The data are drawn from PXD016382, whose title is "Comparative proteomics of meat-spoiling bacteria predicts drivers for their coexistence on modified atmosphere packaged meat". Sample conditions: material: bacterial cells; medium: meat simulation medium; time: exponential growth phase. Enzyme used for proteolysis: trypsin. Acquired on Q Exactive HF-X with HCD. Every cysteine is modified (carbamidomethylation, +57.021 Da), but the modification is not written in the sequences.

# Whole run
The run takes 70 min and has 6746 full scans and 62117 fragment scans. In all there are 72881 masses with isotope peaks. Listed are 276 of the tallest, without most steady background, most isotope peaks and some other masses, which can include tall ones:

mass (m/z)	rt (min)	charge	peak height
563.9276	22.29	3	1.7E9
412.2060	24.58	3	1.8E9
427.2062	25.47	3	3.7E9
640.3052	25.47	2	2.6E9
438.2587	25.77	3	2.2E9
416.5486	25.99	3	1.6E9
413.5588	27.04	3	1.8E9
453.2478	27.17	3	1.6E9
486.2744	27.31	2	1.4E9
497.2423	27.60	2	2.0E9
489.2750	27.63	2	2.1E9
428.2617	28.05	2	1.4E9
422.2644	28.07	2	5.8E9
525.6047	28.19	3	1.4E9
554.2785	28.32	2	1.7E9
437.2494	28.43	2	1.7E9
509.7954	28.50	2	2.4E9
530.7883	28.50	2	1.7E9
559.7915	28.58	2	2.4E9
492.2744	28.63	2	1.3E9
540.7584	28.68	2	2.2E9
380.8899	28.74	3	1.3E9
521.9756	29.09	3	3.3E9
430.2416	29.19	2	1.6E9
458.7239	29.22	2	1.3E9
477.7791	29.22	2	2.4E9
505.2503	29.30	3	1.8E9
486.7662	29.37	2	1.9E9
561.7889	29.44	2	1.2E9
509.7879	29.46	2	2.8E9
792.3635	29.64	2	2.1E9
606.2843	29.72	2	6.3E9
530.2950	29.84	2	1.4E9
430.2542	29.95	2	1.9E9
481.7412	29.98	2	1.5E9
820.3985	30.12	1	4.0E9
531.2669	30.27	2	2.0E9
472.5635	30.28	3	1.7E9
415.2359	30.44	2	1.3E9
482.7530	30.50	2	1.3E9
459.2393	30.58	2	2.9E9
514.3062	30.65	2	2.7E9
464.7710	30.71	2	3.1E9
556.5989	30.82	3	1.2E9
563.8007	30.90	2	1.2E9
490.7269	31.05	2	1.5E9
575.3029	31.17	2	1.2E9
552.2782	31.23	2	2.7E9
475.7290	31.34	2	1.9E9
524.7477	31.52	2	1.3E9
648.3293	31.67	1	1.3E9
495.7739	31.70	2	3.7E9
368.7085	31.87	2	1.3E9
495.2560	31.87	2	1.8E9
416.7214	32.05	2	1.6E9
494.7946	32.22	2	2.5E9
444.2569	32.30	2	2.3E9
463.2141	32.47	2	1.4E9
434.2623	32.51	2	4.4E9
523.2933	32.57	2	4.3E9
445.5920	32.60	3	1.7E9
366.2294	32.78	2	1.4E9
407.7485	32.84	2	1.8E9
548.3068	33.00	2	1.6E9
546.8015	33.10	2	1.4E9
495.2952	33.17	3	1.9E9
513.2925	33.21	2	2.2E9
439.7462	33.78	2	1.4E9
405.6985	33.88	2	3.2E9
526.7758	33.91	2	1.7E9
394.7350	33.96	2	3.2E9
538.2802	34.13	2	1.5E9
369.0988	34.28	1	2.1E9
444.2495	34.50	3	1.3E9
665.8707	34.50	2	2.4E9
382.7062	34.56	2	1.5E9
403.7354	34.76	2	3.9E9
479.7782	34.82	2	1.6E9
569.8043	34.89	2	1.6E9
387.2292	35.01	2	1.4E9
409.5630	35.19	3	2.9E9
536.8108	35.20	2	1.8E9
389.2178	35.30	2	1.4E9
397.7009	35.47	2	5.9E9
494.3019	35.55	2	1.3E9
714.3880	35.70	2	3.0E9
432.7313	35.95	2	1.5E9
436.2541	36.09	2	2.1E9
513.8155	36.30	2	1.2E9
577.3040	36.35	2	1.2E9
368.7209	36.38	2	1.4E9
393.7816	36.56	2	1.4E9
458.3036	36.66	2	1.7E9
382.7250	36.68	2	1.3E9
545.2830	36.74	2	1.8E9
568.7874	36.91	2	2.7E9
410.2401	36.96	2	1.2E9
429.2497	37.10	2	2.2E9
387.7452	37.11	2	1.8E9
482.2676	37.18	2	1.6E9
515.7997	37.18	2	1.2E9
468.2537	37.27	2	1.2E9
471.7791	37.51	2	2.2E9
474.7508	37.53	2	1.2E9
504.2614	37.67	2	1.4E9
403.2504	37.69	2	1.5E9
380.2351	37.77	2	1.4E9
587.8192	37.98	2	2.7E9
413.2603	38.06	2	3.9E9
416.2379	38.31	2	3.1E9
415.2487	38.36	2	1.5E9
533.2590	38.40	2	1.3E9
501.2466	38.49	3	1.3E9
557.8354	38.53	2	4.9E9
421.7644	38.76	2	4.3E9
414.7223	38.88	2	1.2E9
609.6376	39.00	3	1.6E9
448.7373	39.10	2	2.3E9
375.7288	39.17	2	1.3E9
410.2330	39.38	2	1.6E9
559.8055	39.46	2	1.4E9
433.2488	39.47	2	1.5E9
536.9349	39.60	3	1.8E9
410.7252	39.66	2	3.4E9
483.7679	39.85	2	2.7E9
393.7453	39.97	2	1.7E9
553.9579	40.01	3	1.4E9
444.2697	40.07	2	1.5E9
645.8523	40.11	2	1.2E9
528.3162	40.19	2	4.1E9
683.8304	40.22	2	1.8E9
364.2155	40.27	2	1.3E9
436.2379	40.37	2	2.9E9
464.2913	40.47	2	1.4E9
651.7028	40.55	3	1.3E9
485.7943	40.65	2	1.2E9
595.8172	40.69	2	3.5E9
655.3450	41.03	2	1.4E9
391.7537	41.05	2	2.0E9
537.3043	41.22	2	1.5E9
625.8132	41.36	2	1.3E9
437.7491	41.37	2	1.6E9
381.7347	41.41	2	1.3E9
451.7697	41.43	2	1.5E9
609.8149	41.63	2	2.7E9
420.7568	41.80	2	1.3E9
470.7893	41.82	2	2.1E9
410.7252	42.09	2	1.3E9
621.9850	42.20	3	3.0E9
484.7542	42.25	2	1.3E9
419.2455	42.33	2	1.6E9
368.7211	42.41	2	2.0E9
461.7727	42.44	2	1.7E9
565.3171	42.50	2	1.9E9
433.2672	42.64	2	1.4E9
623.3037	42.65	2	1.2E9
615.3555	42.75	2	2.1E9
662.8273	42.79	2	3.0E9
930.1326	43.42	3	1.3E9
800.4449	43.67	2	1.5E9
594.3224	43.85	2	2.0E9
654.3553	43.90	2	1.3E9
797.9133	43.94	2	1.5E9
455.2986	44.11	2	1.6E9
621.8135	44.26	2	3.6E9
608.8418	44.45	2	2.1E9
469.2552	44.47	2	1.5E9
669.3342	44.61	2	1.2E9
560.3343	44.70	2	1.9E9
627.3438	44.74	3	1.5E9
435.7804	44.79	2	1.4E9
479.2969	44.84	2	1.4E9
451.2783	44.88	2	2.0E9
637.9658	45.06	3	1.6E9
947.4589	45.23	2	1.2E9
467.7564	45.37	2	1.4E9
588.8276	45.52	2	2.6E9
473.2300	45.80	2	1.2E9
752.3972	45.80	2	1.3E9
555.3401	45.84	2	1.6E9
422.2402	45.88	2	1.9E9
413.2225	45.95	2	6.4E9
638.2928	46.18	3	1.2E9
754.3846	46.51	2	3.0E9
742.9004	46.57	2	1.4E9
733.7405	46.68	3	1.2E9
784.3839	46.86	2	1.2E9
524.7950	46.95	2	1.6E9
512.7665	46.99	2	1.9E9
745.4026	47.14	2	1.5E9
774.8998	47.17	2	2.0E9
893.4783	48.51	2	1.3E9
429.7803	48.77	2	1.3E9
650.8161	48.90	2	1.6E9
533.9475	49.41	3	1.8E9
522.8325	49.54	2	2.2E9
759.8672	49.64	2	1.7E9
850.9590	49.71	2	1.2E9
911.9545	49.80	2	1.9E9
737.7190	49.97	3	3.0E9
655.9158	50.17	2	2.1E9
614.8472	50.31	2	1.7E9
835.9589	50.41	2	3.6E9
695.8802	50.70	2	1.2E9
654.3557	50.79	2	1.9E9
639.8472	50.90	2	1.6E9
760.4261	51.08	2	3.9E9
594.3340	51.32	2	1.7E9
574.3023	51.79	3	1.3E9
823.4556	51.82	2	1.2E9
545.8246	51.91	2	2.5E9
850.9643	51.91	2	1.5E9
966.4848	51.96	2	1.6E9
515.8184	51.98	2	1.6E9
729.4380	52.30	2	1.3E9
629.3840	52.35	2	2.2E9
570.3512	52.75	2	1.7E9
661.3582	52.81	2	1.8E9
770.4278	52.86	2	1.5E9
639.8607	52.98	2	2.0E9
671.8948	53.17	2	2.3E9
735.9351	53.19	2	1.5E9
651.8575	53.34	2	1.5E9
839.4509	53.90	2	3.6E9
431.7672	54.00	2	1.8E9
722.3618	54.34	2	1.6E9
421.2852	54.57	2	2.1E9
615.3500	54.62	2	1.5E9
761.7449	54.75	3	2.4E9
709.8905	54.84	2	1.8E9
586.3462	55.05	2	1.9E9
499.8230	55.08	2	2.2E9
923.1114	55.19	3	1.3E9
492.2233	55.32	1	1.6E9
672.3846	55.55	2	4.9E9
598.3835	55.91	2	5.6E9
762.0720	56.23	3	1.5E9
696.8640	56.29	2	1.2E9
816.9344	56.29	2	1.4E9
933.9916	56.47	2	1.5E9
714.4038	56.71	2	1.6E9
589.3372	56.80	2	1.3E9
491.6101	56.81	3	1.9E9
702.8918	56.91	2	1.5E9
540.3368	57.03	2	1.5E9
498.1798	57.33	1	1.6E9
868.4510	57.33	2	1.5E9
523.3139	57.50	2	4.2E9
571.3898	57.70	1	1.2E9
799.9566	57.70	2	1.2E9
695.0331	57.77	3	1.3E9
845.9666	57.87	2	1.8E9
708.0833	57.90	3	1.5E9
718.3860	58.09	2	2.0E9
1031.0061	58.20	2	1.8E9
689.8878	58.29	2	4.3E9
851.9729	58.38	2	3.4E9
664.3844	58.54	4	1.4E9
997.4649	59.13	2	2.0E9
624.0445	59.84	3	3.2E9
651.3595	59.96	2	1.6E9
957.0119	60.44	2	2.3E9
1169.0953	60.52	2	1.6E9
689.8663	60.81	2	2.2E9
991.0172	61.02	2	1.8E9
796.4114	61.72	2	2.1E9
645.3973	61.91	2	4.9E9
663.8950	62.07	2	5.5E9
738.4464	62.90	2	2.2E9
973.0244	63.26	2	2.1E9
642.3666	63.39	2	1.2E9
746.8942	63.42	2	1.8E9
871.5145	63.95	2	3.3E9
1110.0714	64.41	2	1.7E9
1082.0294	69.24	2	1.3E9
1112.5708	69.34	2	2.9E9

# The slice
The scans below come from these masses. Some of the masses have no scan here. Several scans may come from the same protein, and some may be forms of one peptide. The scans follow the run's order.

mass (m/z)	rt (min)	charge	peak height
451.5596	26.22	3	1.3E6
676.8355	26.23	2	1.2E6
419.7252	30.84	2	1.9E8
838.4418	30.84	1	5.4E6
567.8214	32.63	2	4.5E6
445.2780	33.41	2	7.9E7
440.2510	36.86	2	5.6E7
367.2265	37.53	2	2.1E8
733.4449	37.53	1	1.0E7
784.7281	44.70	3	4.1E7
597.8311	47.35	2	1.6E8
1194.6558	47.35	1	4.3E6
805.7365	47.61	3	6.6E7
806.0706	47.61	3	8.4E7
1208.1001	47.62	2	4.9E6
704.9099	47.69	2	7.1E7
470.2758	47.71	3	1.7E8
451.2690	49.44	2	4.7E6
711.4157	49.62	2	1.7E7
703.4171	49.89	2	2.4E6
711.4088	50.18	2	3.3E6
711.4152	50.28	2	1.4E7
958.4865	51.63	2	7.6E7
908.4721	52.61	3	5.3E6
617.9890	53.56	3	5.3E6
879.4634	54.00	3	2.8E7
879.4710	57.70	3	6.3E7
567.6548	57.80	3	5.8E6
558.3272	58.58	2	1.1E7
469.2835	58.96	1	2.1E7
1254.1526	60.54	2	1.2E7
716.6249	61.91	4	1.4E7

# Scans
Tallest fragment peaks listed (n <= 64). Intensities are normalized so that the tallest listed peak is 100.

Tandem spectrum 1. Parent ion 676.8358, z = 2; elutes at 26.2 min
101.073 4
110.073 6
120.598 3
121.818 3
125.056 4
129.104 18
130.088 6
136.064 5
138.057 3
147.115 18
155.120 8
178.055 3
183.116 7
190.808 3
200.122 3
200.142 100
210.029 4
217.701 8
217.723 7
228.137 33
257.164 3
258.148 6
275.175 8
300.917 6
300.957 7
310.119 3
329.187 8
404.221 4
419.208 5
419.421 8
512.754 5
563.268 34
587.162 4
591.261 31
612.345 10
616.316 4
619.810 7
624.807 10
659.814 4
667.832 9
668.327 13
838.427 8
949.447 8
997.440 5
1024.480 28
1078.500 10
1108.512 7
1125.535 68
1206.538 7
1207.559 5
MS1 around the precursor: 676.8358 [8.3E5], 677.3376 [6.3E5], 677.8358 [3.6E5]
Assigned peaks: y1 +K = 147.115, y2 +Q = 275.175, y3 +E = 404.221, y6 +YRD = 838.427, y8 +GE = 1024.480, y8++ = 512.754, y9 +T = 1125.535, y9++ = 563.268, y10++ +I = 619.810, b2 +NI = 228.137, b3 +T = 329.187, b8 = 949.447, b9 +E = 1078.500, b10 +Q = 1206.538, y1-H2O = 129.104, y1-NH3 = 130.088, y2-H2O = 257.164, y2-NH3 = 258.148, y9-NH3 = 1108.512, a2 = 200.142, precursor-H2O++ = 667.832, precursor-NH3++ = 668.327, Q immonium = 101.073
Proposed peptides:
  NITGEYRDEQK (0.99)
Source protein: ATP-dependent zinc metalloprotease FtsH (ftsH, A0A4R9CGJ7)

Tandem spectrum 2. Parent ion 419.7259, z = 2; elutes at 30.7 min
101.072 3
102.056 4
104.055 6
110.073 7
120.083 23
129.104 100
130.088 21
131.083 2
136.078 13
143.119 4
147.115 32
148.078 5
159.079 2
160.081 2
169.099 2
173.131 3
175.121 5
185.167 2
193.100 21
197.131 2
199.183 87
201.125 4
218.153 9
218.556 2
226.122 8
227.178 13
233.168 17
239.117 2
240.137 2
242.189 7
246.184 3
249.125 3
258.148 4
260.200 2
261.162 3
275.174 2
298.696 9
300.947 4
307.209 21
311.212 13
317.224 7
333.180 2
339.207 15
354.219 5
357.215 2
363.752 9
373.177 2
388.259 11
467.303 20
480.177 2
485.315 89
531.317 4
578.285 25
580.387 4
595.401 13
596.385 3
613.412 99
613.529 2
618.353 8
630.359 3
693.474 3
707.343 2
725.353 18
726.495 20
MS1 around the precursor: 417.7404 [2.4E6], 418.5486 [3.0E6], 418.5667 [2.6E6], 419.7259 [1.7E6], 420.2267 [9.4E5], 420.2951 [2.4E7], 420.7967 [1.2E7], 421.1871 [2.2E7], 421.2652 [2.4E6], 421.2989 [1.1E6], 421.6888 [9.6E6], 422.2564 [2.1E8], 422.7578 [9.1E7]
Assigned peaks: y1 +K = 147.115, y2 +A = 218.153, y3 +D = 333.180, y6 +GST = 578.285, y7 +F = 725.353, b2 +IF = 261.162, y1-H2O = 129.104, y1-NH3 = 130.088, y2-NH3 = 201.125, y7-H2O = 707.343, a2 = 233.168, F immonium = 120.083
Proposed peptides:
  IFGSTDAK (0.99)
Source protein: ATP-dependent zinc metalloprotease FtsH (ftsH, A0A4R9CGJ7)

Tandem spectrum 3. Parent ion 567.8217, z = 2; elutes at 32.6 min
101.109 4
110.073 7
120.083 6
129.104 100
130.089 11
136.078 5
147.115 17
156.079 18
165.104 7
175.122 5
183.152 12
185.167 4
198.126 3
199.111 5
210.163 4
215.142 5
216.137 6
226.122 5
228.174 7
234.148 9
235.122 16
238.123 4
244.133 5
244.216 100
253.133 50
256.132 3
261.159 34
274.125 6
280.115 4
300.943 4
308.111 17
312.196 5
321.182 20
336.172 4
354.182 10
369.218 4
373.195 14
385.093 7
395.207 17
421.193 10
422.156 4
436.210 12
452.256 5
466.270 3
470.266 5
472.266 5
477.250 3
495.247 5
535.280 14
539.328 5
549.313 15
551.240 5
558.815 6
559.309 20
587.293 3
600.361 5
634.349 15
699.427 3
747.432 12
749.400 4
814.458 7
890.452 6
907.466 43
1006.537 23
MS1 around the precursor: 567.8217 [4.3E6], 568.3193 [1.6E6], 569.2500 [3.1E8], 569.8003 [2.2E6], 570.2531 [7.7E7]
Assigned peaks: y1 +K = 147.115, y2 +S = 234.148, y3 +S = 321.182, y4 +D = 436.210, y5 +V = 535.280, y6 +V = 634.349, y7 +L = 747.432, y8 +C = 907.466, y9 +V = 1006.537, b2 +KV = 228.174, b5 +CLV = 600.361, b6 +V = 699.427, b7 +D = 814.458, y1-H2O = 129.104, y1-NH3 = 130.089, y2-H2O = 216.137, b2-H2O = 210.163, a1 = 101.109, precursor-H2O++ = 558.815, precursor-NH3++ = 559.309, int VCL = 373.195, int VCLV = 472.266
Proposed peptides:
  KVCLVVDSSK (0.99)
Source protein: DeoR family transcriptional regulator (CKN69_10340, A0A7Z8CX80)

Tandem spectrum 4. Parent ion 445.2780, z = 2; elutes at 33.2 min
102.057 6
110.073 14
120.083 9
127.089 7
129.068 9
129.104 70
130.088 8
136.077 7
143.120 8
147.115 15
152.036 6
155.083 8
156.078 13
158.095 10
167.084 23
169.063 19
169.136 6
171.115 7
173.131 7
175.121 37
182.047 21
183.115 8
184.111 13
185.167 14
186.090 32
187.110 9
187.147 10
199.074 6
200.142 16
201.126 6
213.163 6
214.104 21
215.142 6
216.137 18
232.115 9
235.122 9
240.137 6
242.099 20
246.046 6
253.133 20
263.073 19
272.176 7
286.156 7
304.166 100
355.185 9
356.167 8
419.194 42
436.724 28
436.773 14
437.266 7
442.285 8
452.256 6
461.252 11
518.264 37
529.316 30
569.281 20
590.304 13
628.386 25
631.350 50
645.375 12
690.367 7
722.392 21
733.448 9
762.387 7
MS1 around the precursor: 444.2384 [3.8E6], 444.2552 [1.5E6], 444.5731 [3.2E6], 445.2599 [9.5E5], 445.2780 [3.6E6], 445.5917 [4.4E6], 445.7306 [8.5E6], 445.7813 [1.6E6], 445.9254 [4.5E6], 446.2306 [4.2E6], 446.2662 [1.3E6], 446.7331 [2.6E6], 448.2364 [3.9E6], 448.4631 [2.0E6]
Assigned peaks: y1 +R = 175.121, y7 = 733.448, y1-NH3 = 158.095, y3-NH3 = 286.156, F immonium = 120.083
Proposed peptides:
  RFVALGAR (0.90)
Source protein: ATP-dependent zinc metalloprotease FtsH (ftsH, A0A4R9CGJ7)

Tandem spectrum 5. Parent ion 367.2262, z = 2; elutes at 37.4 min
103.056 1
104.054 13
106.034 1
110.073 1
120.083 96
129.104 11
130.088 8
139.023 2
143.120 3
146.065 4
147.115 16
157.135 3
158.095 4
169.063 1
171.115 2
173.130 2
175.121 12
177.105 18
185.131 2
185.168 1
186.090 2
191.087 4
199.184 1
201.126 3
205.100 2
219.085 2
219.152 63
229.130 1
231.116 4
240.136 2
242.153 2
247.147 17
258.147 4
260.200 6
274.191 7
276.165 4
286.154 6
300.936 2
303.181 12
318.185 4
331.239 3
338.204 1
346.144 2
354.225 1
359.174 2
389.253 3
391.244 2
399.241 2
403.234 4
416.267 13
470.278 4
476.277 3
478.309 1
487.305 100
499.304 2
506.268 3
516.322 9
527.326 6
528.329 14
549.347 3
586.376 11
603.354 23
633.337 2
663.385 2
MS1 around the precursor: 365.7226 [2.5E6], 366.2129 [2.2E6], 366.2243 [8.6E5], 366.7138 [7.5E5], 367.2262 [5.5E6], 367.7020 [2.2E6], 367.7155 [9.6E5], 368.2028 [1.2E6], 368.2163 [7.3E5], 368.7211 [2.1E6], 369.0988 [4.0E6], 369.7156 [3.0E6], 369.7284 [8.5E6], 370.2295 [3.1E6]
Assigned peaks: y1 +R = 175.121, y3 +GA = 303.181, y4 +L = 416.267, y5 +A = 487.305, y6 +V = 586.376, b2 +FV = 247.147, b3 +A = 318.185, y1-NH3 = 158.095, y2-NH3 = 229.130, y3-NH3 = 286.154, y4-NH3 = 399.241, b5-H2O = 470.278, a2 = 219.152, int VA-CO = 143.120, int AL-CO = 157.135, int VA = 171.115, int AL = 185.131, int ALG = 242.153, F immonium = 120.083
Proposed peptides:
  FVALGAR (0.99)
Source protein: ATP-dependent zinc metalloprotease FtsH (ftsH, A0A4R9CGJ7)

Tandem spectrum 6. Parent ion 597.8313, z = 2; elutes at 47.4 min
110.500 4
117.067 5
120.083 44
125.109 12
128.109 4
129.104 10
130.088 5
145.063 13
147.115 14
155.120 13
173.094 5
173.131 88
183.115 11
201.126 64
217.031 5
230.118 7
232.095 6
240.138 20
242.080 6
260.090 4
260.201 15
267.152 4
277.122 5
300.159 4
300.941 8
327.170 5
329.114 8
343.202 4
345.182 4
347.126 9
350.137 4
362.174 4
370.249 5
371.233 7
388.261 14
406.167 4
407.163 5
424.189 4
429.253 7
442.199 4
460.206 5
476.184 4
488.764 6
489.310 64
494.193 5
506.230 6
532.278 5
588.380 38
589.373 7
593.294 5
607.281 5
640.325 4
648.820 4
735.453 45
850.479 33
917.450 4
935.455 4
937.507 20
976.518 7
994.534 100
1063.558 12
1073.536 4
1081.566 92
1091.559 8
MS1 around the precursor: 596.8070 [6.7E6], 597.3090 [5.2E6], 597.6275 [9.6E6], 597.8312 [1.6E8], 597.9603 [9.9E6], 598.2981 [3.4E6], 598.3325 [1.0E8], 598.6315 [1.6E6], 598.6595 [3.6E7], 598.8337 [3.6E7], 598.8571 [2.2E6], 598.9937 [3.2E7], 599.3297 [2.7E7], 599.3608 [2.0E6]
Assigned peaks: y1 +K = 147.115, y2 +L = 260.201, y3 +Q = 388.261, y4 +T = 489.310, y5 +V = 588.380, y6 +F = 735.453, y7 +D = 850.479, y8 +S = 937.507, y9 +G = 994.534, y10 +S = 1081.566, b2 +LS = 201.126, b4 +GS = 345.182, b5 +D = 460.206, b6 +F = 607.281, b9 +VTQ = 935.455, y1-H2O = 129.104, y1-NH3 = 130.088, y3-H2O = 370.249, y3-NH3 = 371.233, y9-H2O = 976.518, y9-H2O++ = 488.764, y10-H2O = 1063.558, y10-H2O++ = 532.278, b2-H2O = 183.115, b3-H2O = 240.138, b4-H2O = 327.170, b5-H2O = 442.199, b9-H2O = 917.450, a2 = 173.131, int SG-CO = 117.067, int SG = 145.063, int TQ = 230.118, int SGS = 232.095, int GSD-H2O = 242.080, int GSD = 260.090, int TQL = 343.202, int SGSD = 347.126, int SDF = 350.137, int DFV = 362.174, int GSDF = 407.163, F immonium = 120.083
Proposed peptides:
  LSGSDFVTQLK (0.99)
Source protein: ATP-dependent zinc metalloprotease FtsH (ftsH, A0A4R9CGJ7)

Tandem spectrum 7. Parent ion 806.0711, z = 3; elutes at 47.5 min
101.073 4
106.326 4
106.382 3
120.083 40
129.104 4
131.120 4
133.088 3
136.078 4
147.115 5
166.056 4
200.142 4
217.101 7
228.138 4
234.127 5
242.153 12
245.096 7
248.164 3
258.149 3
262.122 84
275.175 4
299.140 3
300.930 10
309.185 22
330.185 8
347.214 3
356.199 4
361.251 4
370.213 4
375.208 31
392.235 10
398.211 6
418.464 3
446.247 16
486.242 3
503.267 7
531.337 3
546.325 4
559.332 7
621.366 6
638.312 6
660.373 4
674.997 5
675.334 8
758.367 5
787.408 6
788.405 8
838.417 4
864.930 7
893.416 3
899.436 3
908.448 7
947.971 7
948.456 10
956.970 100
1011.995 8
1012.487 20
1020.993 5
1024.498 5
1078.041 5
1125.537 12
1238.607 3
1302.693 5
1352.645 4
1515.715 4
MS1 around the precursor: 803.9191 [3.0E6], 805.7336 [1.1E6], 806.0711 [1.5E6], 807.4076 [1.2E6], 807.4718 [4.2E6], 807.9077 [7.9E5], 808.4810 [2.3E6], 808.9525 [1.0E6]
Assigned peaks: y1 +K = 147.115, y2 +Q = 275.175, y6 = 838.417, y8 +GE = 1024.498, y9 +T = 1125.537, y10 +I = 1238.607, y11 +N = 1352.645, y12 +Y = 1515.715, y12++ = 758.367, y15++ +GGV = 864.930, y16++ +S = 908.448, y17++ +P = 956.970, y18++ +Q = 1020.993, b2 +FN = 262.122, b3 +I = 375.208, b4 +Q = 503.267, y1-H2O = 129.104, y2-NH3 = 258.149, y16-H2O++ = 899.436, y17-H2O++ = 947.971, y17-NH3++ = 948.456, y18-H2O++ = 1011.995, y18-NH3++ = 1012.487, b2-NH3 = 245.096, b4-NH3 = 486.242, a2 = 234.127, a3 = 347.214, int NI-CO = 200.142, int NI = 228.138, int IQ = 242.153, int PSGG = 299.140, int NIQ = 356.199, int PSGGV = 398.211, Q immonium = 101.073, F immonium = 120.083, Y immonium = 136.078
Proposed peptides:
  FNIQPSGGVYNITGEYRDEQK picked at isotope +1 (0.99)
Source protein: ATP-dependent zinc metalloprotease FtsH (ftsH, A0A4R9CGJ7)

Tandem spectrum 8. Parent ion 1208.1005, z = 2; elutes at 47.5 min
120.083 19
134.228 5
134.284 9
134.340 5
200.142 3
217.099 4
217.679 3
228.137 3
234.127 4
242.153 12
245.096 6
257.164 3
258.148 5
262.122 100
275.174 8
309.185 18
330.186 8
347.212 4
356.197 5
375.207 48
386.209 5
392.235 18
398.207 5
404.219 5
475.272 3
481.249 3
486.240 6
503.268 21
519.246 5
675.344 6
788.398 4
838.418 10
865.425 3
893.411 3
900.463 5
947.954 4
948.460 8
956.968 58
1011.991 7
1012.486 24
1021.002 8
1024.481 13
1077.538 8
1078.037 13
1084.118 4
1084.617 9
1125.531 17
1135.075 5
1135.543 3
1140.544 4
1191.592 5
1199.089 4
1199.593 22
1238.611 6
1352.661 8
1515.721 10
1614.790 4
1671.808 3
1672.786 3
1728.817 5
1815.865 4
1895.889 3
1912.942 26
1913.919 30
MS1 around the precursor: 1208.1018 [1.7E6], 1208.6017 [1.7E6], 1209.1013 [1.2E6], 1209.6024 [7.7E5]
Relative to scan 1, this peptide measures about 1062.53 Da heavier. The peaks in common include that scan's y2, y3, y6, y8 and y9.
Assigned peaks: y2 +QK = 275.174, y3 +E = 404.219, y4 +D = 519.246, y5 +R = 675.344, y6 +Y = 838.418, y8 +GE = 1024.481, y9 +T = 1125.531, y10 +I = 1238.611, y11 +N = 1352.661, y12 +Y = 1515.721, y13 +V = 1614.790, y14 +G = 1671.808, y15 +G = 1728.817, y16 +S = 1815.865, y17 +P = 1912.942, y17++ = 956.968, y18++ +Q = 1021.002, y19++ +I = 1077.538, b2 +FN = 262.122, b3 +I = 375.207, b4 +Q = 503.268, b9 = 900.463, y2-H2O = 257.164, y2-NH3 = 258.148, y3-H2O = 386.209, y17-NH3 = 1895.889, y17-H2O++ = 947.954, y17-NH3++ = 948.460, y18-H2O++ = 1011.991, y18-NH3++ = 1012.486, b2-NH3 = 245.096, b4-NH3 = 486.240, a2 = 234.127, a3 = 347.212, a4 = 475.272, precursor-H2O++ = 1199.089, precursor-NH3++ = 1199.593, int NI-CO = 200.142, int NI = 228.137, int IQ = 242.153, int NIQ = 356.197, int PSGGV = 398.207, F immonium = 120.083, y19++ isotope = 1078.037
Proposed peptides:
  FNIQPSGGVYNITGEYRDEQK (0.99)
Source protein: ATP-dependent zinc metalloprotease FtsH (ftsH, A0A4R9CGJ7)

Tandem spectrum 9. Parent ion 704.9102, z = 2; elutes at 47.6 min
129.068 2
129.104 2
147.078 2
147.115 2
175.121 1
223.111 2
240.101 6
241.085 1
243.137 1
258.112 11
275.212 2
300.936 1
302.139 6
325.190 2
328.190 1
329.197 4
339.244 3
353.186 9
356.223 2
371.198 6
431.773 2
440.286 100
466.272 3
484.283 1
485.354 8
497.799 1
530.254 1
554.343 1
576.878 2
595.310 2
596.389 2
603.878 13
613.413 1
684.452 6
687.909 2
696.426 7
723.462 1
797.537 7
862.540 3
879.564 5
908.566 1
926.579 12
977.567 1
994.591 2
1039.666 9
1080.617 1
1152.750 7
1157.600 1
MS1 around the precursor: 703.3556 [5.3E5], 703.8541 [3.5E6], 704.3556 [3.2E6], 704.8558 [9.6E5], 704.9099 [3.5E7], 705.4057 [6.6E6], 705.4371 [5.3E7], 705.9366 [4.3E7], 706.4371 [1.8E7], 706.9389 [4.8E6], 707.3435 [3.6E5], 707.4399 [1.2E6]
Assigned peaks: y1 +R = 175.121, y3 +PG = 329.197, y8 = 879.564, y8++ = 440.286, y9 +D = 994.591, y9++ = 497.799, y10++ +L = 554.343, y11++ +V = 603.878, b3 +SDV = 302.139, b5 +LD = 530.254, b10 = 1080.617, y8-NH3 = 862.540, y8-NH3++ = 431.773, y9-NH3 = 977.567, int DVL = 328.190
Proposed peptides:
  SDVLDPALLRPGR (0.99)
Source protein: ATP-dependent zinc metalloprotease FtsH (ftsH, A0A4R9CGJ7)
Probable co-eluting peptide: EQLLELAQPLKK, 2+, precursor 705.43. Ions: y1 = 147.115, b2 = 258.112, y2 = 275.212, b3 = 371.198, b4 = 484.283, y4 = 485.354, y5 = 613.413, y6 = 684.452, y7 = 797.537, y8 = 926.579, y9 = 1039.666, y10 = 1152.750

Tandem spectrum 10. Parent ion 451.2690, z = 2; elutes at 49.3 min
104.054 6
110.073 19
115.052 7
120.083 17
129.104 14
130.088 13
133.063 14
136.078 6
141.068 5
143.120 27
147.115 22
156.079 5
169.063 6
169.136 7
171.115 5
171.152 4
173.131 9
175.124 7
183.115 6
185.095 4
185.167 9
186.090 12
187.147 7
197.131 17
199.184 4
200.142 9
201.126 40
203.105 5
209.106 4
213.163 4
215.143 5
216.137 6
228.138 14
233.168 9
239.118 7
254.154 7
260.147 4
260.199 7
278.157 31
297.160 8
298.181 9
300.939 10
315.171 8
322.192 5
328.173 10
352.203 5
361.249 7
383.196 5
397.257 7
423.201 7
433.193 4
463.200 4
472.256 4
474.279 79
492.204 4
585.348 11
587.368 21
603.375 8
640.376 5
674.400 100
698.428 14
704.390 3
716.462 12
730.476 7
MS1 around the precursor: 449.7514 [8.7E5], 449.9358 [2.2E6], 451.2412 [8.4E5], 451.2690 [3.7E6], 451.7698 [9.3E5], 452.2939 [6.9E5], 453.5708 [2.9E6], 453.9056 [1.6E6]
Assigned peaks: y1 +K = 147.115, y2 +M = 278.157, y4 +PV = 474.279, y5 +L = 587.368, y6 +S = 674.400, b2 +GG = 115.052, b3 +I = 228.138, b4 +S = 315.171, y1-H2O = 129.104, y1-NH3 = 130.088, y2-H2O = 260.147, b4-H2O = 297.160, a3 = 200.142, int GI-CO = 143.120, int PV-CO = 169.136, int GI = 171.115, int IS-CO = 173.131, int IS-H2O = 183.115, int PV = 197.131, int IS = 201.126, int SLP = 298.181, int PVM = 328.173, M immonium = 104.054
Proposed peptides:
  GGISLPVMK (0.99)
Source protein: DeoR family transcriptional regulator (CKN69_10340, A0A7Z8CX80)

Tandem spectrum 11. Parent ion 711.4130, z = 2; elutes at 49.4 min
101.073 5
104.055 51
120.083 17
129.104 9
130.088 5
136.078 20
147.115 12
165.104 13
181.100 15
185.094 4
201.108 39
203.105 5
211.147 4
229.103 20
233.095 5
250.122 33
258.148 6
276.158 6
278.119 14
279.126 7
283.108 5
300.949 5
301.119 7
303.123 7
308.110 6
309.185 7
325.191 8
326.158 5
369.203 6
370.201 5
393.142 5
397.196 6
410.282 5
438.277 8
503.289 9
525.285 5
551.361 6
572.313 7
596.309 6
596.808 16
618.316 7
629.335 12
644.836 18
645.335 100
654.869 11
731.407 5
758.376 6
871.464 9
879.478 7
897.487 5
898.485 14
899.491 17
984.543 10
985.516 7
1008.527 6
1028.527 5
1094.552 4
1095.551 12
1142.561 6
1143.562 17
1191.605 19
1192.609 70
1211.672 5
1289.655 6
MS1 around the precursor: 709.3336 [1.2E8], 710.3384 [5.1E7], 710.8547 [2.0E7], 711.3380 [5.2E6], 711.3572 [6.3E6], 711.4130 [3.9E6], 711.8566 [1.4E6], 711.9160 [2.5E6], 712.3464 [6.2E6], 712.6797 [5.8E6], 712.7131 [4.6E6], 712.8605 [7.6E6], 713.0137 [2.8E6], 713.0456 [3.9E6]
Assigned peaks: y1 +K = 147.115, y6 = 572.313, y7 +G = 629.335, y8 +E = 758.376, y9 +L = 871.464, y10 +L = 984.543, y13 +AGV = 1211.672, y14++ +P = 654.869, b2 +IP = 211.147, b5 +AGV = 438.277, b6 +L = 551.361, y1-H2O = 129.104, y1-NH3 = 130.088, a5 = 410.282
Proposed peptides:
  IPAGVLLEGPP(ox)GTGK (0.35)
  something unlisted (0.65)
Source protein: ATP-dependent zinc metalloprotease FtsH (ftsH, A0A4R9CGJ7), if the peptide is right

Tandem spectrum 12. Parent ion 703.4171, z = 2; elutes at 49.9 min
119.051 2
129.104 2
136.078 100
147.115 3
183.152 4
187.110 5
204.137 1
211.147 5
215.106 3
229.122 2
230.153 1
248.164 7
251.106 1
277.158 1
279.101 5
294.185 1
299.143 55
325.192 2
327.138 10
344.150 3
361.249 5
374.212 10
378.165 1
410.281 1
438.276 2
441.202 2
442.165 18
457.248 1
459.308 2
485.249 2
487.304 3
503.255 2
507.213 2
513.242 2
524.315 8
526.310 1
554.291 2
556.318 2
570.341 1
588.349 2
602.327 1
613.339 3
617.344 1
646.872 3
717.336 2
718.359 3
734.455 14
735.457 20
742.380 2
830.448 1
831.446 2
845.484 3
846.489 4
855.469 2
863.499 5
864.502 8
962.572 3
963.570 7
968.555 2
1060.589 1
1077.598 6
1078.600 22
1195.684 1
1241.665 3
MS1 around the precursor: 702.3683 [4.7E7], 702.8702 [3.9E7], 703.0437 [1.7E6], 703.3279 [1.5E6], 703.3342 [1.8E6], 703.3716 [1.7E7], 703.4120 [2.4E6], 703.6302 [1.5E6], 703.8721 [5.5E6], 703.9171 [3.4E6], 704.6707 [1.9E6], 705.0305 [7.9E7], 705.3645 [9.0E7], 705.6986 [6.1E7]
Assigned peaks: y1 +K = 147.115, y2 +G = 204.137, y6 = 556.318, y7 +G = 613.339, y8 +E = 742.380, y9 +L = 855.469, y10 +L = 968.555, y13 +AGV = 1195.684, y14++ +P = 646.872, b2 +IP = 211.147, b5 +AGV = 438.276, y1-H2O = 129.104, y2-NH3 = 187.110, a2 = 183.152, a5 = 410.281
Proposed peptides:
  IPAGVLLEGPPGTGK (0.90)
Source protein: ATP-dependent zinc metalloprotease FtsH (ftsH, A0A4R9CGJ7)
Probable co-eluting peptide: YYDVEPIYITK, 2+, precursor 702.36. Ions: y2 = 248.164, b2 = 327.138, y3 = 361.249, b3 = 442.165, y4 = 524.315, y6 = 734.455, y7 = 863.499, y8 = 962.572, y9 = 1077.598

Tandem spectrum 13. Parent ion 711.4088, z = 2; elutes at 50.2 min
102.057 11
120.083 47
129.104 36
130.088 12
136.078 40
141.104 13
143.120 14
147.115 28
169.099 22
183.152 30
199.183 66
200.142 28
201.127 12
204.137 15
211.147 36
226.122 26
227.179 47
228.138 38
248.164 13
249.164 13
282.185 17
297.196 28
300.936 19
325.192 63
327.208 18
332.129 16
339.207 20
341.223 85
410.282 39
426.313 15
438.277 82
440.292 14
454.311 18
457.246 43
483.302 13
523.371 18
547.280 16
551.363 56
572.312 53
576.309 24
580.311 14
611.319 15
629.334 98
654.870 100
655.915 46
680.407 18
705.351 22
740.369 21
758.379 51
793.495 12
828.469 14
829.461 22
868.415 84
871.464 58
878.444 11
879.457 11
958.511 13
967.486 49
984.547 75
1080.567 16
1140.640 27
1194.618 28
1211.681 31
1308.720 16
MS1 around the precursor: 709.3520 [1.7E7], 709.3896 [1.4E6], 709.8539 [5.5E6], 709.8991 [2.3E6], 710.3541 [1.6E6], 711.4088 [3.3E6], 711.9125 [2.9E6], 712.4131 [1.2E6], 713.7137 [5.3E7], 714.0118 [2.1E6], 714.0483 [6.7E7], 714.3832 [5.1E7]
Against scan 12, the neutral mass is about 15.98 Da heavier. The peaks in common include scan 12's b2, b5, y1 and y2. Moved by the same mass: that scan's y6 to 572.312, y7 to 629.334, y8 to 758.379, y9 to 871.464, y10 to 984.547.
Assigned peaks: y1 +K = 147.115, y2 +G = 204.137, y6 = 572.312, y7 +G = 629.334, y8 +E = 758.379, y9 +L = 871.464, y10 +L = 984.547, y12 +GV = 1140.640, y13 +A = 1211.681, y14++ +P = 654.870, b2 +IP = 211.147, b3 +A = 282.185, b4 +G = 339.207, b5 +V = 438.277, b6 +L = 551.363, b8 +LE = 793.495, y1-H2O = 129.104, y1-NH3 = 130.088, y5-H2O = 457.246, y7-H2O = 611.319, y8-H2O = 740.369, a2 = 183.152, a5 = 410.282, a6 = 523.371, int PA-CO = 141.104, int PA = 169.099, int LL-CO = 199.183, int PAG = 226.122, int LL = 227.179, int AGV = 228.138, int PAGV = 325.192, int AGVL = 341.223, E immonium = 102.057
Proposed peptides:
  IPAGVLLEGPP(ox)GTGK (0.70)
  something unlisted (0.30)
Source protein: ATP-dependent zinc metalloprotease FtsH (ftsH, A0A4R9CGJ7), if the peptide is right

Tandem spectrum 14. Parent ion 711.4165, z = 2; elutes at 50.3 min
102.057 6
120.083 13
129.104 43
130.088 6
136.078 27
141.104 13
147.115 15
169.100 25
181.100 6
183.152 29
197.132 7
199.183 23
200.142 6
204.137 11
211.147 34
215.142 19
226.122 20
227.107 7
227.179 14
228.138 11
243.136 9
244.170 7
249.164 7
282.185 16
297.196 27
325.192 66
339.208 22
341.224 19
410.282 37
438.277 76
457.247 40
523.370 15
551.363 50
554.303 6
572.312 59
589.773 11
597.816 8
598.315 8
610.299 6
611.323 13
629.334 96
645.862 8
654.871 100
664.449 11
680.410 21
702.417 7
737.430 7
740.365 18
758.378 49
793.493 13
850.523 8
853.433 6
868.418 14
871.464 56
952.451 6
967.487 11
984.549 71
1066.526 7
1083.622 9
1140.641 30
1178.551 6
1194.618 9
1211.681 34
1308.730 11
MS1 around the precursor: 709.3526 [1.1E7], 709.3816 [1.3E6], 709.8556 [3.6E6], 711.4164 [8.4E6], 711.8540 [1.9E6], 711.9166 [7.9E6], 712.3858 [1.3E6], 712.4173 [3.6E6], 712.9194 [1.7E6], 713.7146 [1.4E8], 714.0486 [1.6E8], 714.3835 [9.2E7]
Compared with scan 12, this peptide measures about 16.00 Da heavier. Recurring here: that scan's b2, b5, y1 and y2. Shifted by that mass: that scan's y6 to 572.312, y7 to 629.334, y8 to 758.378, y9 to 871.464, y10 to 984.549.
Assigned peaks: y1 +K = 147.115, y2 +G = 204.137, y6 = 572.312, y7 +G = 629.334, y8 +E = 758.378, y9 +L = 871.464, y10 +L = 984.549, y11 +V = 1083.622, y12 +G = 1140.641, y13 +A = 1211.681, y14 +P = 1308.730, y14++ = 654.871, b2 +IP = 211.147, b3 +A = 282.185, b4 +G = 339.208, b5 +V = 438.277, b6 +L = 551.363, b7 +L = 664.449, b8 +E = 793.493, b9 +G = 850.523, y1-H2O = 129.104, y1-NH3 = 130.088, y5-H2O = 457.247, y6-H2O = 554.303, y7-H2O = 611.323, y8-H2O = 740.365, y14-H2O++ = 645.862, a2 = 183.152, a5 = 410.282, a6 = 523.370, int PA-CO = 141.104, int PA = 169.100, int LL-CO = 199.183, int LE-CO = 215.142, int PAG = 226.122, int LL = 227.179, int AGV = 228.138, int LE = 243.136, int PAGV = 325.192, int AGVL = 341.224, E immonium = 102.057
Proposed peptides:
  IPAGVLLEGPP(ox)GTGK (0.70)
  something unlisted (0.30)
Source protein: ATP-dependent zinc metalloprotease FtsH (ftsH, A0A4R9CGJ7), if the peptide is right

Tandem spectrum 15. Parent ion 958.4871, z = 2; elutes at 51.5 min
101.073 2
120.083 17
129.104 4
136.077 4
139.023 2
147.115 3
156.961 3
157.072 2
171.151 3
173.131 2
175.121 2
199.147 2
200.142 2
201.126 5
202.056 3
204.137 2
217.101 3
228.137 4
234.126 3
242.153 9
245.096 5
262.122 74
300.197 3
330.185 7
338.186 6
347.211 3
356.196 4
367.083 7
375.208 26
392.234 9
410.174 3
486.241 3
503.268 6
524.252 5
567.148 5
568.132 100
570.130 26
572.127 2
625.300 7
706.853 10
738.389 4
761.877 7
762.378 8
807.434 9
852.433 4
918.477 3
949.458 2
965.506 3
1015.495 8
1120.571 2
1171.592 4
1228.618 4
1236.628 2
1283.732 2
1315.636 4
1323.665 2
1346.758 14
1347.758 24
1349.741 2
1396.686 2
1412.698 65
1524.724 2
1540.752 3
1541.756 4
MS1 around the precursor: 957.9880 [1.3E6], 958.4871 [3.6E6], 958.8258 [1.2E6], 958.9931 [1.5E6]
Assigned peaks: y1 +R = 175.121, y2 +Y = 338.186, y4 +GE = 524.252, y5 +T = 625.300, y6 +I = 738.389, y7 +N = 852.433, y8 +Y = 1015.495, y10 +GV = 1171.592, y11 +G = 1228.618, y12 +S = 1315.636, y13 +P = 1412.698, y13++ = 706.853, y14 +Q = 1540.752, b2 +FN = 262.122, b3 +I = 375.208, b4 +Q = 503.268, y14-H2O++ = 761.877, y14-NH3++ = 762.378, b2-NH3 = 245.096, b4-NH3 = 486.241, a2 = 234.126, a3 = 347.211, int NI-CO = 200.142, int NI = 228.137, int IQ = 242.153, int NIQ = 356.196, Q immonium = 101.073, F immonium = 120.083, Y immonium = 136.077, y14 isotope = 1541.756
Proposed peptides:
  FNIQPSGGVYNITGEYR picked at isotope +1 (0.99)
Source protein: ATP-dependent zinc metalloprotease FtsH (ftsH, A0A4R9CGJ7)

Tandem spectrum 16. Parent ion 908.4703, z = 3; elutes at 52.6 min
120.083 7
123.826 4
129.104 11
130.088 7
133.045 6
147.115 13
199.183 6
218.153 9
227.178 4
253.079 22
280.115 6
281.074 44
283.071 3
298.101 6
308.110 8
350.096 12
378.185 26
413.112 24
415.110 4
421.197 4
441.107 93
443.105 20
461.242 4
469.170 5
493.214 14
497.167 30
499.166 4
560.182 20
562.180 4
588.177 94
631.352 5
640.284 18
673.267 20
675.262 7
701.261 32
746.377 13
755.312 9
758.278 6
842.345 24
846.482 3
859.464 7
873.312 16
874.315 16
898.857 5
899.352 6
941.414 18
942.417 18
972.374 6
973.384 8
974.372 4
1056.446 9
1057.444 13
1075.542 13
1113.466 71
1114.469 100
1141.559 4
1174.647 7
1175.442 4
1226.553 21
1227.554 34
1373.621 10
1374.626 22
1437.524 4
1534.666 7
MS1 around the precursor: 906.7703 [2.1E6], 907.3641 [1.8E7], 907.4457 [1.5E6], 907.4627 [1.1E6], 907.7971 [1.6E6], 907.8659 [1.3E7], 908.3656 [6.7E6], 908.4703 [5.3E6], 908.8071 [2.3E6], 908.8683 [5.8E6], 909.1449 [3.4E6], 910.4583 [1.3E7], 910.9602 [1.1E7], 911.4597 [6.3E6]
Assigned peaks: y1 +K = 147.115, y4 +AQD = 461.242, y6 +GI = 631.352, y7 +N(deam) = 746.377, y8 +I = 859.464, y10 +SE = 1075.542, y1-H2O = 129.104, y1-NH3 = 130.088, F immonium = 120.083
Proposed peptides:
  SKNFTTTVLQNDSIVSEIN(deam)GIAQDK (0.70)
  something unlisted (0.30)
Source protein: ATP-dependent zinc metalloprotease FtsH (ftsH, A0A4R9CGJ7), if the peptide is right

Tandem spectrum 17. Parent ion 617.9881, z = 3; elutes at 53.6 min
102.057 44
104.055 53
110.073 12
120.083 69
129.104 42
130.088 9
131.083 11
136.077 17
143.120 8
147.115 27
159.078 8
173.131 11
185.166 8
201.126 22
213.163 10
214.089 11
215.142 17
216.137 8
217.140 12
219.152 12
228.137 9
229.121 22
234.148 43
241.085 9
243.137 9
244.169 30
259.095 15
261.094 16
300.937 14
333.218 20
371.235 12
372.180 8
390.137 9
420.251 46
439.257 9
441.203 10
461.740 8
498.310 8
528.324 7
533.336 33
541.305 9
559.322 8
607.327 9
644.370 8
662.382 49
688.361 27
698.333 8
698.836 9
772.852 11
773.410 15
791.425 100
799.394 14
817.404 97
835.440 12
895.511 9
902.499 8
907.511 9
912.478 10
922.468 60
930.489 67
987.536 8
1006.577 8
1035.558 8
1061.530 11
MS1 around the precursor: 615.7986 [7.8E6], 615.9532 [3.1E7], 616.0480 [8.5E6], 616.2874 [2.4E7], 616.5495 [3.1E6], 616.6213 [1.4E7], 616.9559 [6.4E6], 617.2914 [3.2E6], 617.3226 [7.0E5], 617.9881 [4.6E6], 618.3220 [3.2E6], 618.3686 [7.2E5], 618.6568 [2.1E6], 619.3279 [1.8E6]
Assigned peaks: y1 +K = 147.115, y2 +S = 234.148, y3 +V = 333.218, y4 +S = 420.251, y5 +L = 533.336, y6 +E = 662.382, y7 +E = 791.425, y8 +M = 922.468, y8++ = 461.740, y9 +L = 1035.558, b3 +KEL = 371.235, b5 +ST = 559.322, b6 +E = 688.361, b7 +E = 817.404, b8 +L = 930.489, b9 +M = 1061.530, y1-H2O = 129.104, y1-NH3 = 130.088, y2-H2O = 216.137, y6-H2O = 644.370, y7-H2O = 773.410, b5-H2O = 541.305, b7-H2O = 799.394, b8-H2O = 912.478, a8 = 902.499, int LS-CO = 173.131, int LS = 201.126, int EL-CO = 215.142, int EE-H2O = 241.085, int EL = 243.137, int EE = 259.095, int ME = 261.094, int EEL = 372.180, int MEE = 390.137, E immonium = 102.057, M immonium = 104.055
Proposed peptides:
  KELSTEELMEELSVSK (0.99)
Source protein: DeoR family transcriptional regulator (CKN69_10340, A0A7Z8CX80)

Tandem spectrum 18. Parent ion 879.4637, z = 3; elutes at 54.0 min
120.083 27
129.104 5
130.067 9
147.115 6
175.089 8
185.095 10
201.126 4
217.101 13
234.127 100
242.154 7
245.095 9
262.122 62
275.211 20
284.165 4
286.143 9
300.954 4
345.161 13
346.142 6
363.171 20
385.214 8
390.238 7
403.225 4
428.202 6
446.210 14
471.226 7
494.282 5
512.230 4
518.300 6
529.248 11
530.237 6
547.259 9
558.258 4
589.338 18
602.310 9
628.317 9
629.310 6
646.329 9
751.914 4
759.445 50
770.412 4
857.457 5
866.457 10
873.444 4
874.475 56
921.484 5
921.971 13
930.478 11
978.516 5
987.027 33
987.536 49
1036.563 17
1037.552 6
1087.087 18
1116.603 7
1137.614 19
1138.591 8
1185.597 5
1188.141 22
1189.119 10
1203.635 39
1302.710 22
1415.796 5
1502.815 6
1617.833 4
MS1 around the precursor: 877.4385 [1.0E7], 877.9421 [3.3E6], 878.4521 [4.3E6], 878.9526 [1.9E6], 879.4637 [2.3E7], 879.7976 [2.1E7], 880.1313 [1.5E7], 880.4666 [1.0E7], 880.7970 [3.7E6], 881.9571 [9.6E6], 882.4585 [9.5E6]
Assigned peaks: y1 +K = 147.115, y2 +K = 275.211, y3 +D = 390.238, y4 +Q = 518.300, y5 +A = 589.338, y7 +GI = 759.445, y8 +N(deam) = 874.475, y9++ +I = 494.282, y10 +E = 1116.603, y11 +S = 1203.635, y12 +V = 1302.710, y13 +I = 1415.796, y14 +S = 1502.815, y14++ = 751.914, y15 +D = 1617.833, y16++ +N = 866.457, y17++ +Q = 930.478, y18++ +L = 987.027, y19++ +V = 1036.563, y20++ +T = 1087.087, y21++ +T = 1137.614, y22++ +T = 1188.141, b2 +NF = 262.122, b3 +T = 363.171, y1-H2O = 129.104, y8-NH3 = 857.457, y17-H2O++ = 921.484, y17-NH3++ = 921.971, y18-NH3++ = 978.516, b2-NH3 = 245.095, b3-H2O = 345.161, b3-NH3 = 346.142, b4-H2O = 446.210, b5-H2O = 547.259, b6-H2O = 646.329, a2 = 234.127, int TV = 201.126, int LQ = 242.154, int IN(deam)G = 286.143, int TTTV = 403.225, int LQND = 471.226, F immonium = 120.083, y18++ isotope = 987.536
Proposed peptides:
  NFTTTVLQNDSIVSEIN(deam)GIAQDKK (0.99)
Source protein: ATP-dependent zinc metalloprotease FtsH (ftsH, A0A4R9CGJ7)

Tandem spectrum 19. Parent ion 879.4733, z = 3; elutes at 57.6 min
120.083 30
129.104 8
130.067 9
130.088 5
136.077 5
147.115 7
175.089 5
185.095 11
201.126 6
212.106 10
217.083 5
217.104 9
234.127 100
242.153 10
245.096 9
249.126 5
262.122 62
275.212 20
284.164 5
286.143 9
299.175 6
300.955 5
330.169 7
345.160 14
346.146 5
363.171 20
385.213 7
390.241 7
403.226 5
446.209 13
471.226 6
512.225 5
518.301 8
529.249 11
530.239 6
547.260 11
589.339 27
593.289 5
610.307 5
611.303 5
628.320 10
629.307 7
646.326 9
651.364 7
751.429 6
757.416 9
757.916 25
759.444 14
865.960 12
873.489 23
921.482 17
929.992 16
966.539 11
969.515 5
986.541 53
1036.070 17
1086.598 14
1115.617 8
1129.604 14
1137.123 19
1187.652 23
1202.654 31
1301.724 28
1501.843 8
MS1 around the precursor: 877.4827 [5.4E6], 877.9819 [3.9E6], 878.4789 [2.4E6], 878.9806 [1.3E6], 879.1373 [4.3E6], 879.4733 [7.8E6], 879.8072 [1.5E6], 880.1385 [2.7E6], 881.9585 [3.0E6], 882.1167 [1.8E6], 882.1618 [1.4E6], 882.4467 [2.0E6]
Assigned peaks: y1 +K = 147.115, y2 +K = 275.212, y3 +D = 390.241, y4 +Q = 518.301, y5 +A = 589.339, y7 +GI = 759.444, y8 +N = 873.489, y10 +EI = 1115.617, y11 +S = 1202.654, y12 +V = 1301.724, y12++ = 651.364, y14 +SI = 1501.843, y14++ = 751.429, y16++ +ND = 865.960, y17++ +Q = 929.992, y18++ +L = 986.541, y19++ +V = 1036.070, y20++ +T = 1086.598, y21++ +T = 1137.123, y22++ +T = 1187.652, b2 +NF = 262.122, b3 +T = 363.171, y1-H2O = 129.104, y1-NH3 = 130.088, y17-NH3++ = 921.482, b2-NH3 = 245.096, b3-H2O = 345.160, b3-NH3 = 346.146, b4-H2O = 446.209, b5-H2O = 547.260, b6-H2O = 646.326, a2 = 234.127, int TV = 201.126, int SE = 217.083, int LQ = 242.153, int FT = 249.126, int SEI = 330.169, int TTTV = 403.226, int LQND = 471.226, F immonium = 120.083
Proposed peptides:
  NFTTTVLQNDSIVSEINGIAQDKK picked at isotope +1 (0.99)
Source protein: ATP-dependent zinc metalloprotease FtsH (ftsH, A0A4R9CGJ7)

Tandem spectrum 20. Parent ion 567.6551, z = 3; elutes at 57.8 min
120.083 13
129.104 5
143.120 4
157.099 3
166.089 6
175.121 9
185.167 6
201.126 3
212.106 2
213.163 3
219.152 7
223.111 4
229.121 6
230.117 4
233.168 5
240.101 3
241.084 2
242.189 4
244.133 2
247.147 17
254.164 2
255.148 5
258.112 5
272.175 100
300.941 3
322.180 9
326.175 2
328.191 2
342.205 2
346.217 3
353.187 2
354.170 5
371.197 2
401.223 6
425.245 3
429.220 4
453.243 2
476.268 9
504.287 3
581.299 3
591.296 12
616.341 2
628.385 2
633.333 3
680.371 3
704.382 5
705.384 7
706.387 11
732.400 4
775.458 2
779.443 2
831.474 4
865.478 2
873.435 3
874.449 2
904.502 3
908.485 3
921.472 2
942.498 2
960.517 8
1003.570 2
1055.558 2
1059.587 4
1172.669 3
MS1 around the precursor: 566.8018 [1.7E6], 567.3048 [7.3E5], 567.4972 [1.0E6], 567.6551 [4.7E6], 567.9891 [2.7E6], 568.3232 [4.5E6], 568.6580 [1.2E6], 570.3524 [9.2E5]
Assigned peaks: y1 +R = 175.121, y2 +P = 272.175, y5 +LKD = 628.385, y6 +F = 775.458, y7 +E = 904.502, y8 +V = 1003.570, y10++ +EV = 616.341, b2 +QE = 258.112, b3 +L = 371.197, y2-H2O = 254.164, y2-NH3 = 255.148, b2-H2O = 240.101, b2-NH3 = 241.084, b3-H2O = 353.187, b3-NH3 = 354.170, b4-NH3 = 453.243, b5-H2O = 581.299, b6-H2O = 680.371, b7-H2O = 779.443, b8-H2O = 908.485, b9-H2O = 1055.558, b12-H2O++ = 706.387, a2 = 230.117, int LV-CO = 185.167, int VE-CO = 201.126, int LV = 213.163, int VE = 229.121, int LK = 242.189, int KD = 244.133, int VEV = 328.191, int ELV = 342.205, int FLKD = 504.287, F immonium = 120.083
Proposed peptides:
  QELVEVVEFLKDPR (0.99)
Source protein: ATP-dependent zinc metalloprotease FtsH (ftsH, A0A4R9CGJ7)

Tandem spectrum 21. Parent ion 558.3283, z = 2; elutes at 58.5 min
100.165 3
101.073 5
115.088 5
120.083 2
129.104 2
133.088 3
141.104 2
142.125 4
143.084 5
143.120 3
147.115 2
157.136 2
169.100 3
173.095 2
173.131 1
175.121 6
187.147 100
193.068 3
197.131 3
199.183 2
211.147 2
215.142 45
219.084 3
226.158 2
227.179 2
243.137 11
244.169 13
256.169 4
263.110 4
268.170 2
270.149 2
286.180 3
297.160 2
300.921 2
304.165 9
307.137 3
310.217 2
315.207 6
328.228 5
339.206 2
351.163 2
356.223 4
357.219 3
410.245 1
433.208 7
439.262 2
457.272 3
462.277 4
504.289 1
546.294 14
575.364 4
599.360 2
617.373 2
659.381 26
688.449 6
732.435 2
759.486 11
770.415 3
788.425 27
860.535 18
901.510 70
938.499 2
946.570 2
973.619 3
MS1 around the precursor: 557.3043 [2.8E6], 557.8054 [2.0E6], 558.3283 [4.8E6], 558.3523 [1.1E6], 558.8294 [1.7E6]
Assigned peaks: y1 +R = 175.121, y2 +E = 304.165, y3 +E = 433.208, y4 +L = 546.294, y5 +L = 659.381, y6 +E = 788.425, y7 +L = 901.510, b2 +TI = 215.142, b3 +L = 328.228, b4 +E = 457.272, y6-H2O = 770.415, b2-H2O = 197.131, b3-H2O = 310.217, b4-H2O = 439.262, a2 = 187.147, int IL-CO = 199.183, int IL = 227.179, int LE = 243.137, int ILE = 356.223
Proposed peptides:
  TILELLEER (0.99)
Source protein: DeoR family transcriptional regulator (CKN69_10340, A0A7Z8CX80)

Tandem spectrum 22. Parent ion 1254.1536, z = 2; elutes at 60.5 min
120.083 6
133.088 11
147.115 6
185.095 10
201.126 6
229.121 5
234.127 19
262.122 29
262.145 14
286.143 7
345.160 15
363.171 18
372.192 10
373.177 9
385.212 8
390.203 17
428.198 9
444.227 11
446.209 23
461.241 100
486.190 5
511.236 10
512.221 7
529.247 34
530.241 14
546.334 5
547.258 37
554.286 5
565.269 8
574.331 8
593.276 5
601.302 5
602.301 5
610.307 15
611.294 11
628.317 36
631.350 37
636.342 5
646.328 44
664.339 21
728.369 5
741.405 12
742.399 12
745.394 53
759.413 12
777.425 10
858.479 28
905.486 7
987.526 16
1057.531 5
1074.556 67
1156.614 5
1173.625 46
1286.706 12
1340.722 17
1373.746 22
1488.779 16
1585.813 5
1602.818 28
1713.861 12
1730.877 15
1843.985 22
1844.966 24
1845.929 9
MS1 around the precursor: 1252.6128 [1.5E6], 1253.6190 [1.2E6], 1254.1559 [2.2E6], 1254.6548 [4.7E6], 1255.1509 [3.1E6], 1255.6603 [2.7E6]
Against scan 18, the neutral mass is about 129.08 Da lighter. Shared peaks include scan 18's b2, b3 and y1. Moved by the same mass: that scan's y8 to 745.394 (y7 here), y10 to 987.526 (y9 here), y11 to 1074.556 (y10 here), y12 to 1173.625 (y11 here), y13 to 1286.706 (y12 here).
Assigned peaks: y1 +K = 147.115, y2 +D = 262.145, y3 +Q = 390.203, y4 +A = 461.241, y5 +I = 574.331, y6 +G = 631.350, y7 +N = 745.394, y8 +I = 858.479, y9 +E = 987.526, y10 +S = 1074.556, y11 +V = 1173.625, y12 +I = 1286.706, y13 +S = 1373.746, y14 +D = 1488.779, y15 +N = 1602.818, y16 +Q = 1730.877, b2 +NF = 262.122, b3 +T = 363.171, b5 +TT = 565.269, b6 +V = 664.339, b7 +L = 777.425, b8 +Q = 905.486, y3-H2O = 372.192, y3-NH3 = 373.177, y7-NH3 = 728.369, y10-NH3 = 1057.531, y16-NH3 = 1713.861, b3-H2O = 345.160, b4-H2O = 446.209, b5-H2O = 547.258, b6-H2O = 646.328, b7-H2O = 759.413, a2 = 234.127, a6 = 636.342, int TV = 201.126, F immonium = 120.083
Proposed peptides:
  NFTTTVLQNDSIVSEINGIAQDK (0.99)
Source protein: ATP-dependent zinc metalloprotease FtsH (ftsH, A0A4R9CGJ7)

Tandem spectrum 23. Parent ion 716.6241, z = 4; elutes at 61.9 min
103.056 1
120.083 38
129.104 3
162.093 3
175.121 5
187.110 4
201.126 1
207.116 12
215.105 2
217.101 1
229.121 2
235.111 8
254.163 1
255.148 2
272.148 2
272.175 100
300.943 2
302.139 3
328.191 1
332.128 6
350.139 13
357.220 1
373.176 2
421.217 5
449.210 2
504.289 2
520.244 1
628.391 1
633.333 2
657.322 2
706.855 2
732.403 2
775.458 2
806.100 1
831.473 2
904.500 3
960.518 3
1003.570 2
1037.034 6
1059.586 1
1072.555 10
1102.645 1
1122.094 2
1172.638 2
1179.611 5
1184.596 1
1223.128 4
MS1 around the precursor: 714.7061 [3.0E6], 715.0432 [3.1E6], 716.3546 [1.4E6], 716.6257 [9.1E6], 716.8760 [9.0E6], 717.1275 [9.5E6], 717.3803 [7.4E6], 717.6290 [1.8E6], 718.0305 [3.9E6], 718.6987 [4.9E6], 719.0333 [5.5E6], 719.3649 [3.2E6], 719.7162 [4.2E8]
Compared with scan 20, this peptide measures about 1162.52 Da heavier. Shared peaks include that scan's y1, y2, y5, y6, y7 and y8.
Assigned peaks: y1 +R = 175.121, y2 +P = 272.175, y5 +LKD = 628.391, y6 +F = 775.458, y7 +E = 904.500, y8 +V = 1003.570, y9 +V = 1102.645, b2 +FS = 235.111, b3 +D = 350.139, b4 +V = 449.210, b5 +A = 520.244, y2-H2O = 254.163, y2-NH3 = 255.148, b2-H2O = 217.101, b3-H2O = 332.128, a2 = 207.116, a4 = 421.217, int DV-CO = 187.110, int VE-CO = 201.126, int DV = 215.105, int VE = 229.121, int SDV = 302.139, int VEV = 328.191, int LKD = 357.220, int SDVA = 373.176, int FLKD = 504.289, F immonium = 120.083
Proposed peptides:
  FSDVAGAEEEKQELVEVVEFLKDPR (0.90)
Source protein: ATP-dependent zinc metalloprotease FtsH (ftsH, A0A4R9CGJ7)

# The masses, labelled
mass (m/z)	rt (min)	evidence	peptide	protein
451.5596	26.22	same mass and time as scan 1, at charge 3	NITGEYRDEQK	ftsH
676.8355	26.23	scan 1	NITGEYRDEQK	ftsH
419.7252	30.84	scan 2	IFGSTDAK	ftsH
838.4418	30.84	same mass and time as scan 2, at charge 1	IFGSTDAK	ftsH
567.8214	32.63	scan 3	KVCLVVDSSK	DeoR family transcriptional regulator (A0A7Z8CX80)
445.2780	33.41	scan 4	RFVALGAR	ftsH
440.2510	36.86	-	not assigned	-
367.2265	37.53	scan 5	FVALGAR	ftsH
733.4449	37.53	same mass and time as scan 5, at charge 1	FVALGAR	ftsH
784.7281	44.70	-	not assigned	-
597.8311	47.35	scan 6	LSGSDFVTQLK	ftsH
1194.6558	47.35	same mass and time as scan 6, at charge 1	LSGSDFVTQLK	ftsH
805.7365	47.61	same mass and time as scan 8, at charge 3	FNIQPSGGVYNITGEYRDEQK	ftsH
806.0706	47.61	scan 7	FNIQPSGGVYNITGEYRDEQK picked at isotope +1	ftsH
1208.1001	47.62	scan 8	FNIQPSGGVYNITGEYRDEQK	ftsH
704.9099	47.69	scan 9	SDVLDPALLRPGR	ftsH
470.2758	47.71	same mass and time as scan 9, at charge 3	SDVLDPALLRPGR	ftsH
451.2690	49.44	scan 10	GGISLPVMK	DeoR family transcriptional regulator (A0A7Z8CX80)
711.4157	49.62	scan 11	IPAGVLLEGPP(ox)GTGK (only a guess)	ftsH, if the peptide is right
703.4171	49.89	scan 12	IPAGVLLEGPPGTGK	ftsH
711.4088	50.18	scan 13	IPAGVLLEGPP(ox)GTGK (uncertain)	ftsH, if the peptide is right
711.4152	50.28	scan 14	IPAGVLLEGPP(ox)GTGK (uncertain)	ftsH, if the peptide is right
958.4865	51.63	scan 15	FNIQPSGGVYNITGEYR picked at isotope +1	ftsH
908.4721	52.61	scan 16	SKNFTTTVLQNDSIVSEIN(deam)GIAQDK (uncertain)	ftsH, if the peptide is right
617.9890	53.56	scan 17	KELSTEELMEELSVSK	DeoR family transcriptional regulator (A0A7Z8CX80)
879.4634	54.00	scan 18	NFTTTVLQNDSIVSEIN(deam)GIAQDKK	ftsH
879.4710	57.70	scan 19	NFTTTVLQNDSIVSEINGIAQDKK picked at isotope +1	ftsH
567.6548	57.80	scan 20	QELVEVVEFLKDPR	ftsH
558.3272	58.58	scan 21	TILELLEER	DeoR family transcriptional regulator (A0A7Z8CX80)
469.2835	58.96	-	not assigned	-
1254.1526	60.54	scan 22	NFTTTVLQNDSIVSEINGIAQDK	ftsH
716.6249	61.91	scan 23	FSDVAGAEEEKQELVEVVEFLKDPR	ftsH

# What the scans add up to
- Scans 1, 2, 4, 5, 6, 7, 8, 9, 12, 15, 18, 19, 20, 22 and 23: 13 peptides of ATP-dependent zinc metalloprotease FtsH (ftsH, A0A4R9CGJ7). These scans cover residues 39-49, 56-76, 86-93, 96-119, 188-235 and 337-349 of its 724 residues. Scans 11, 13, 14 and 16 may belong here too.
- Scans 3, 10, 17 and 21: 4 peptides of DeoR family transcriptional regulator (CKN69_10340, A0A7Z8CX80). These scans cover residues 9-33, 54-62 and 201-210 of its 253 residues.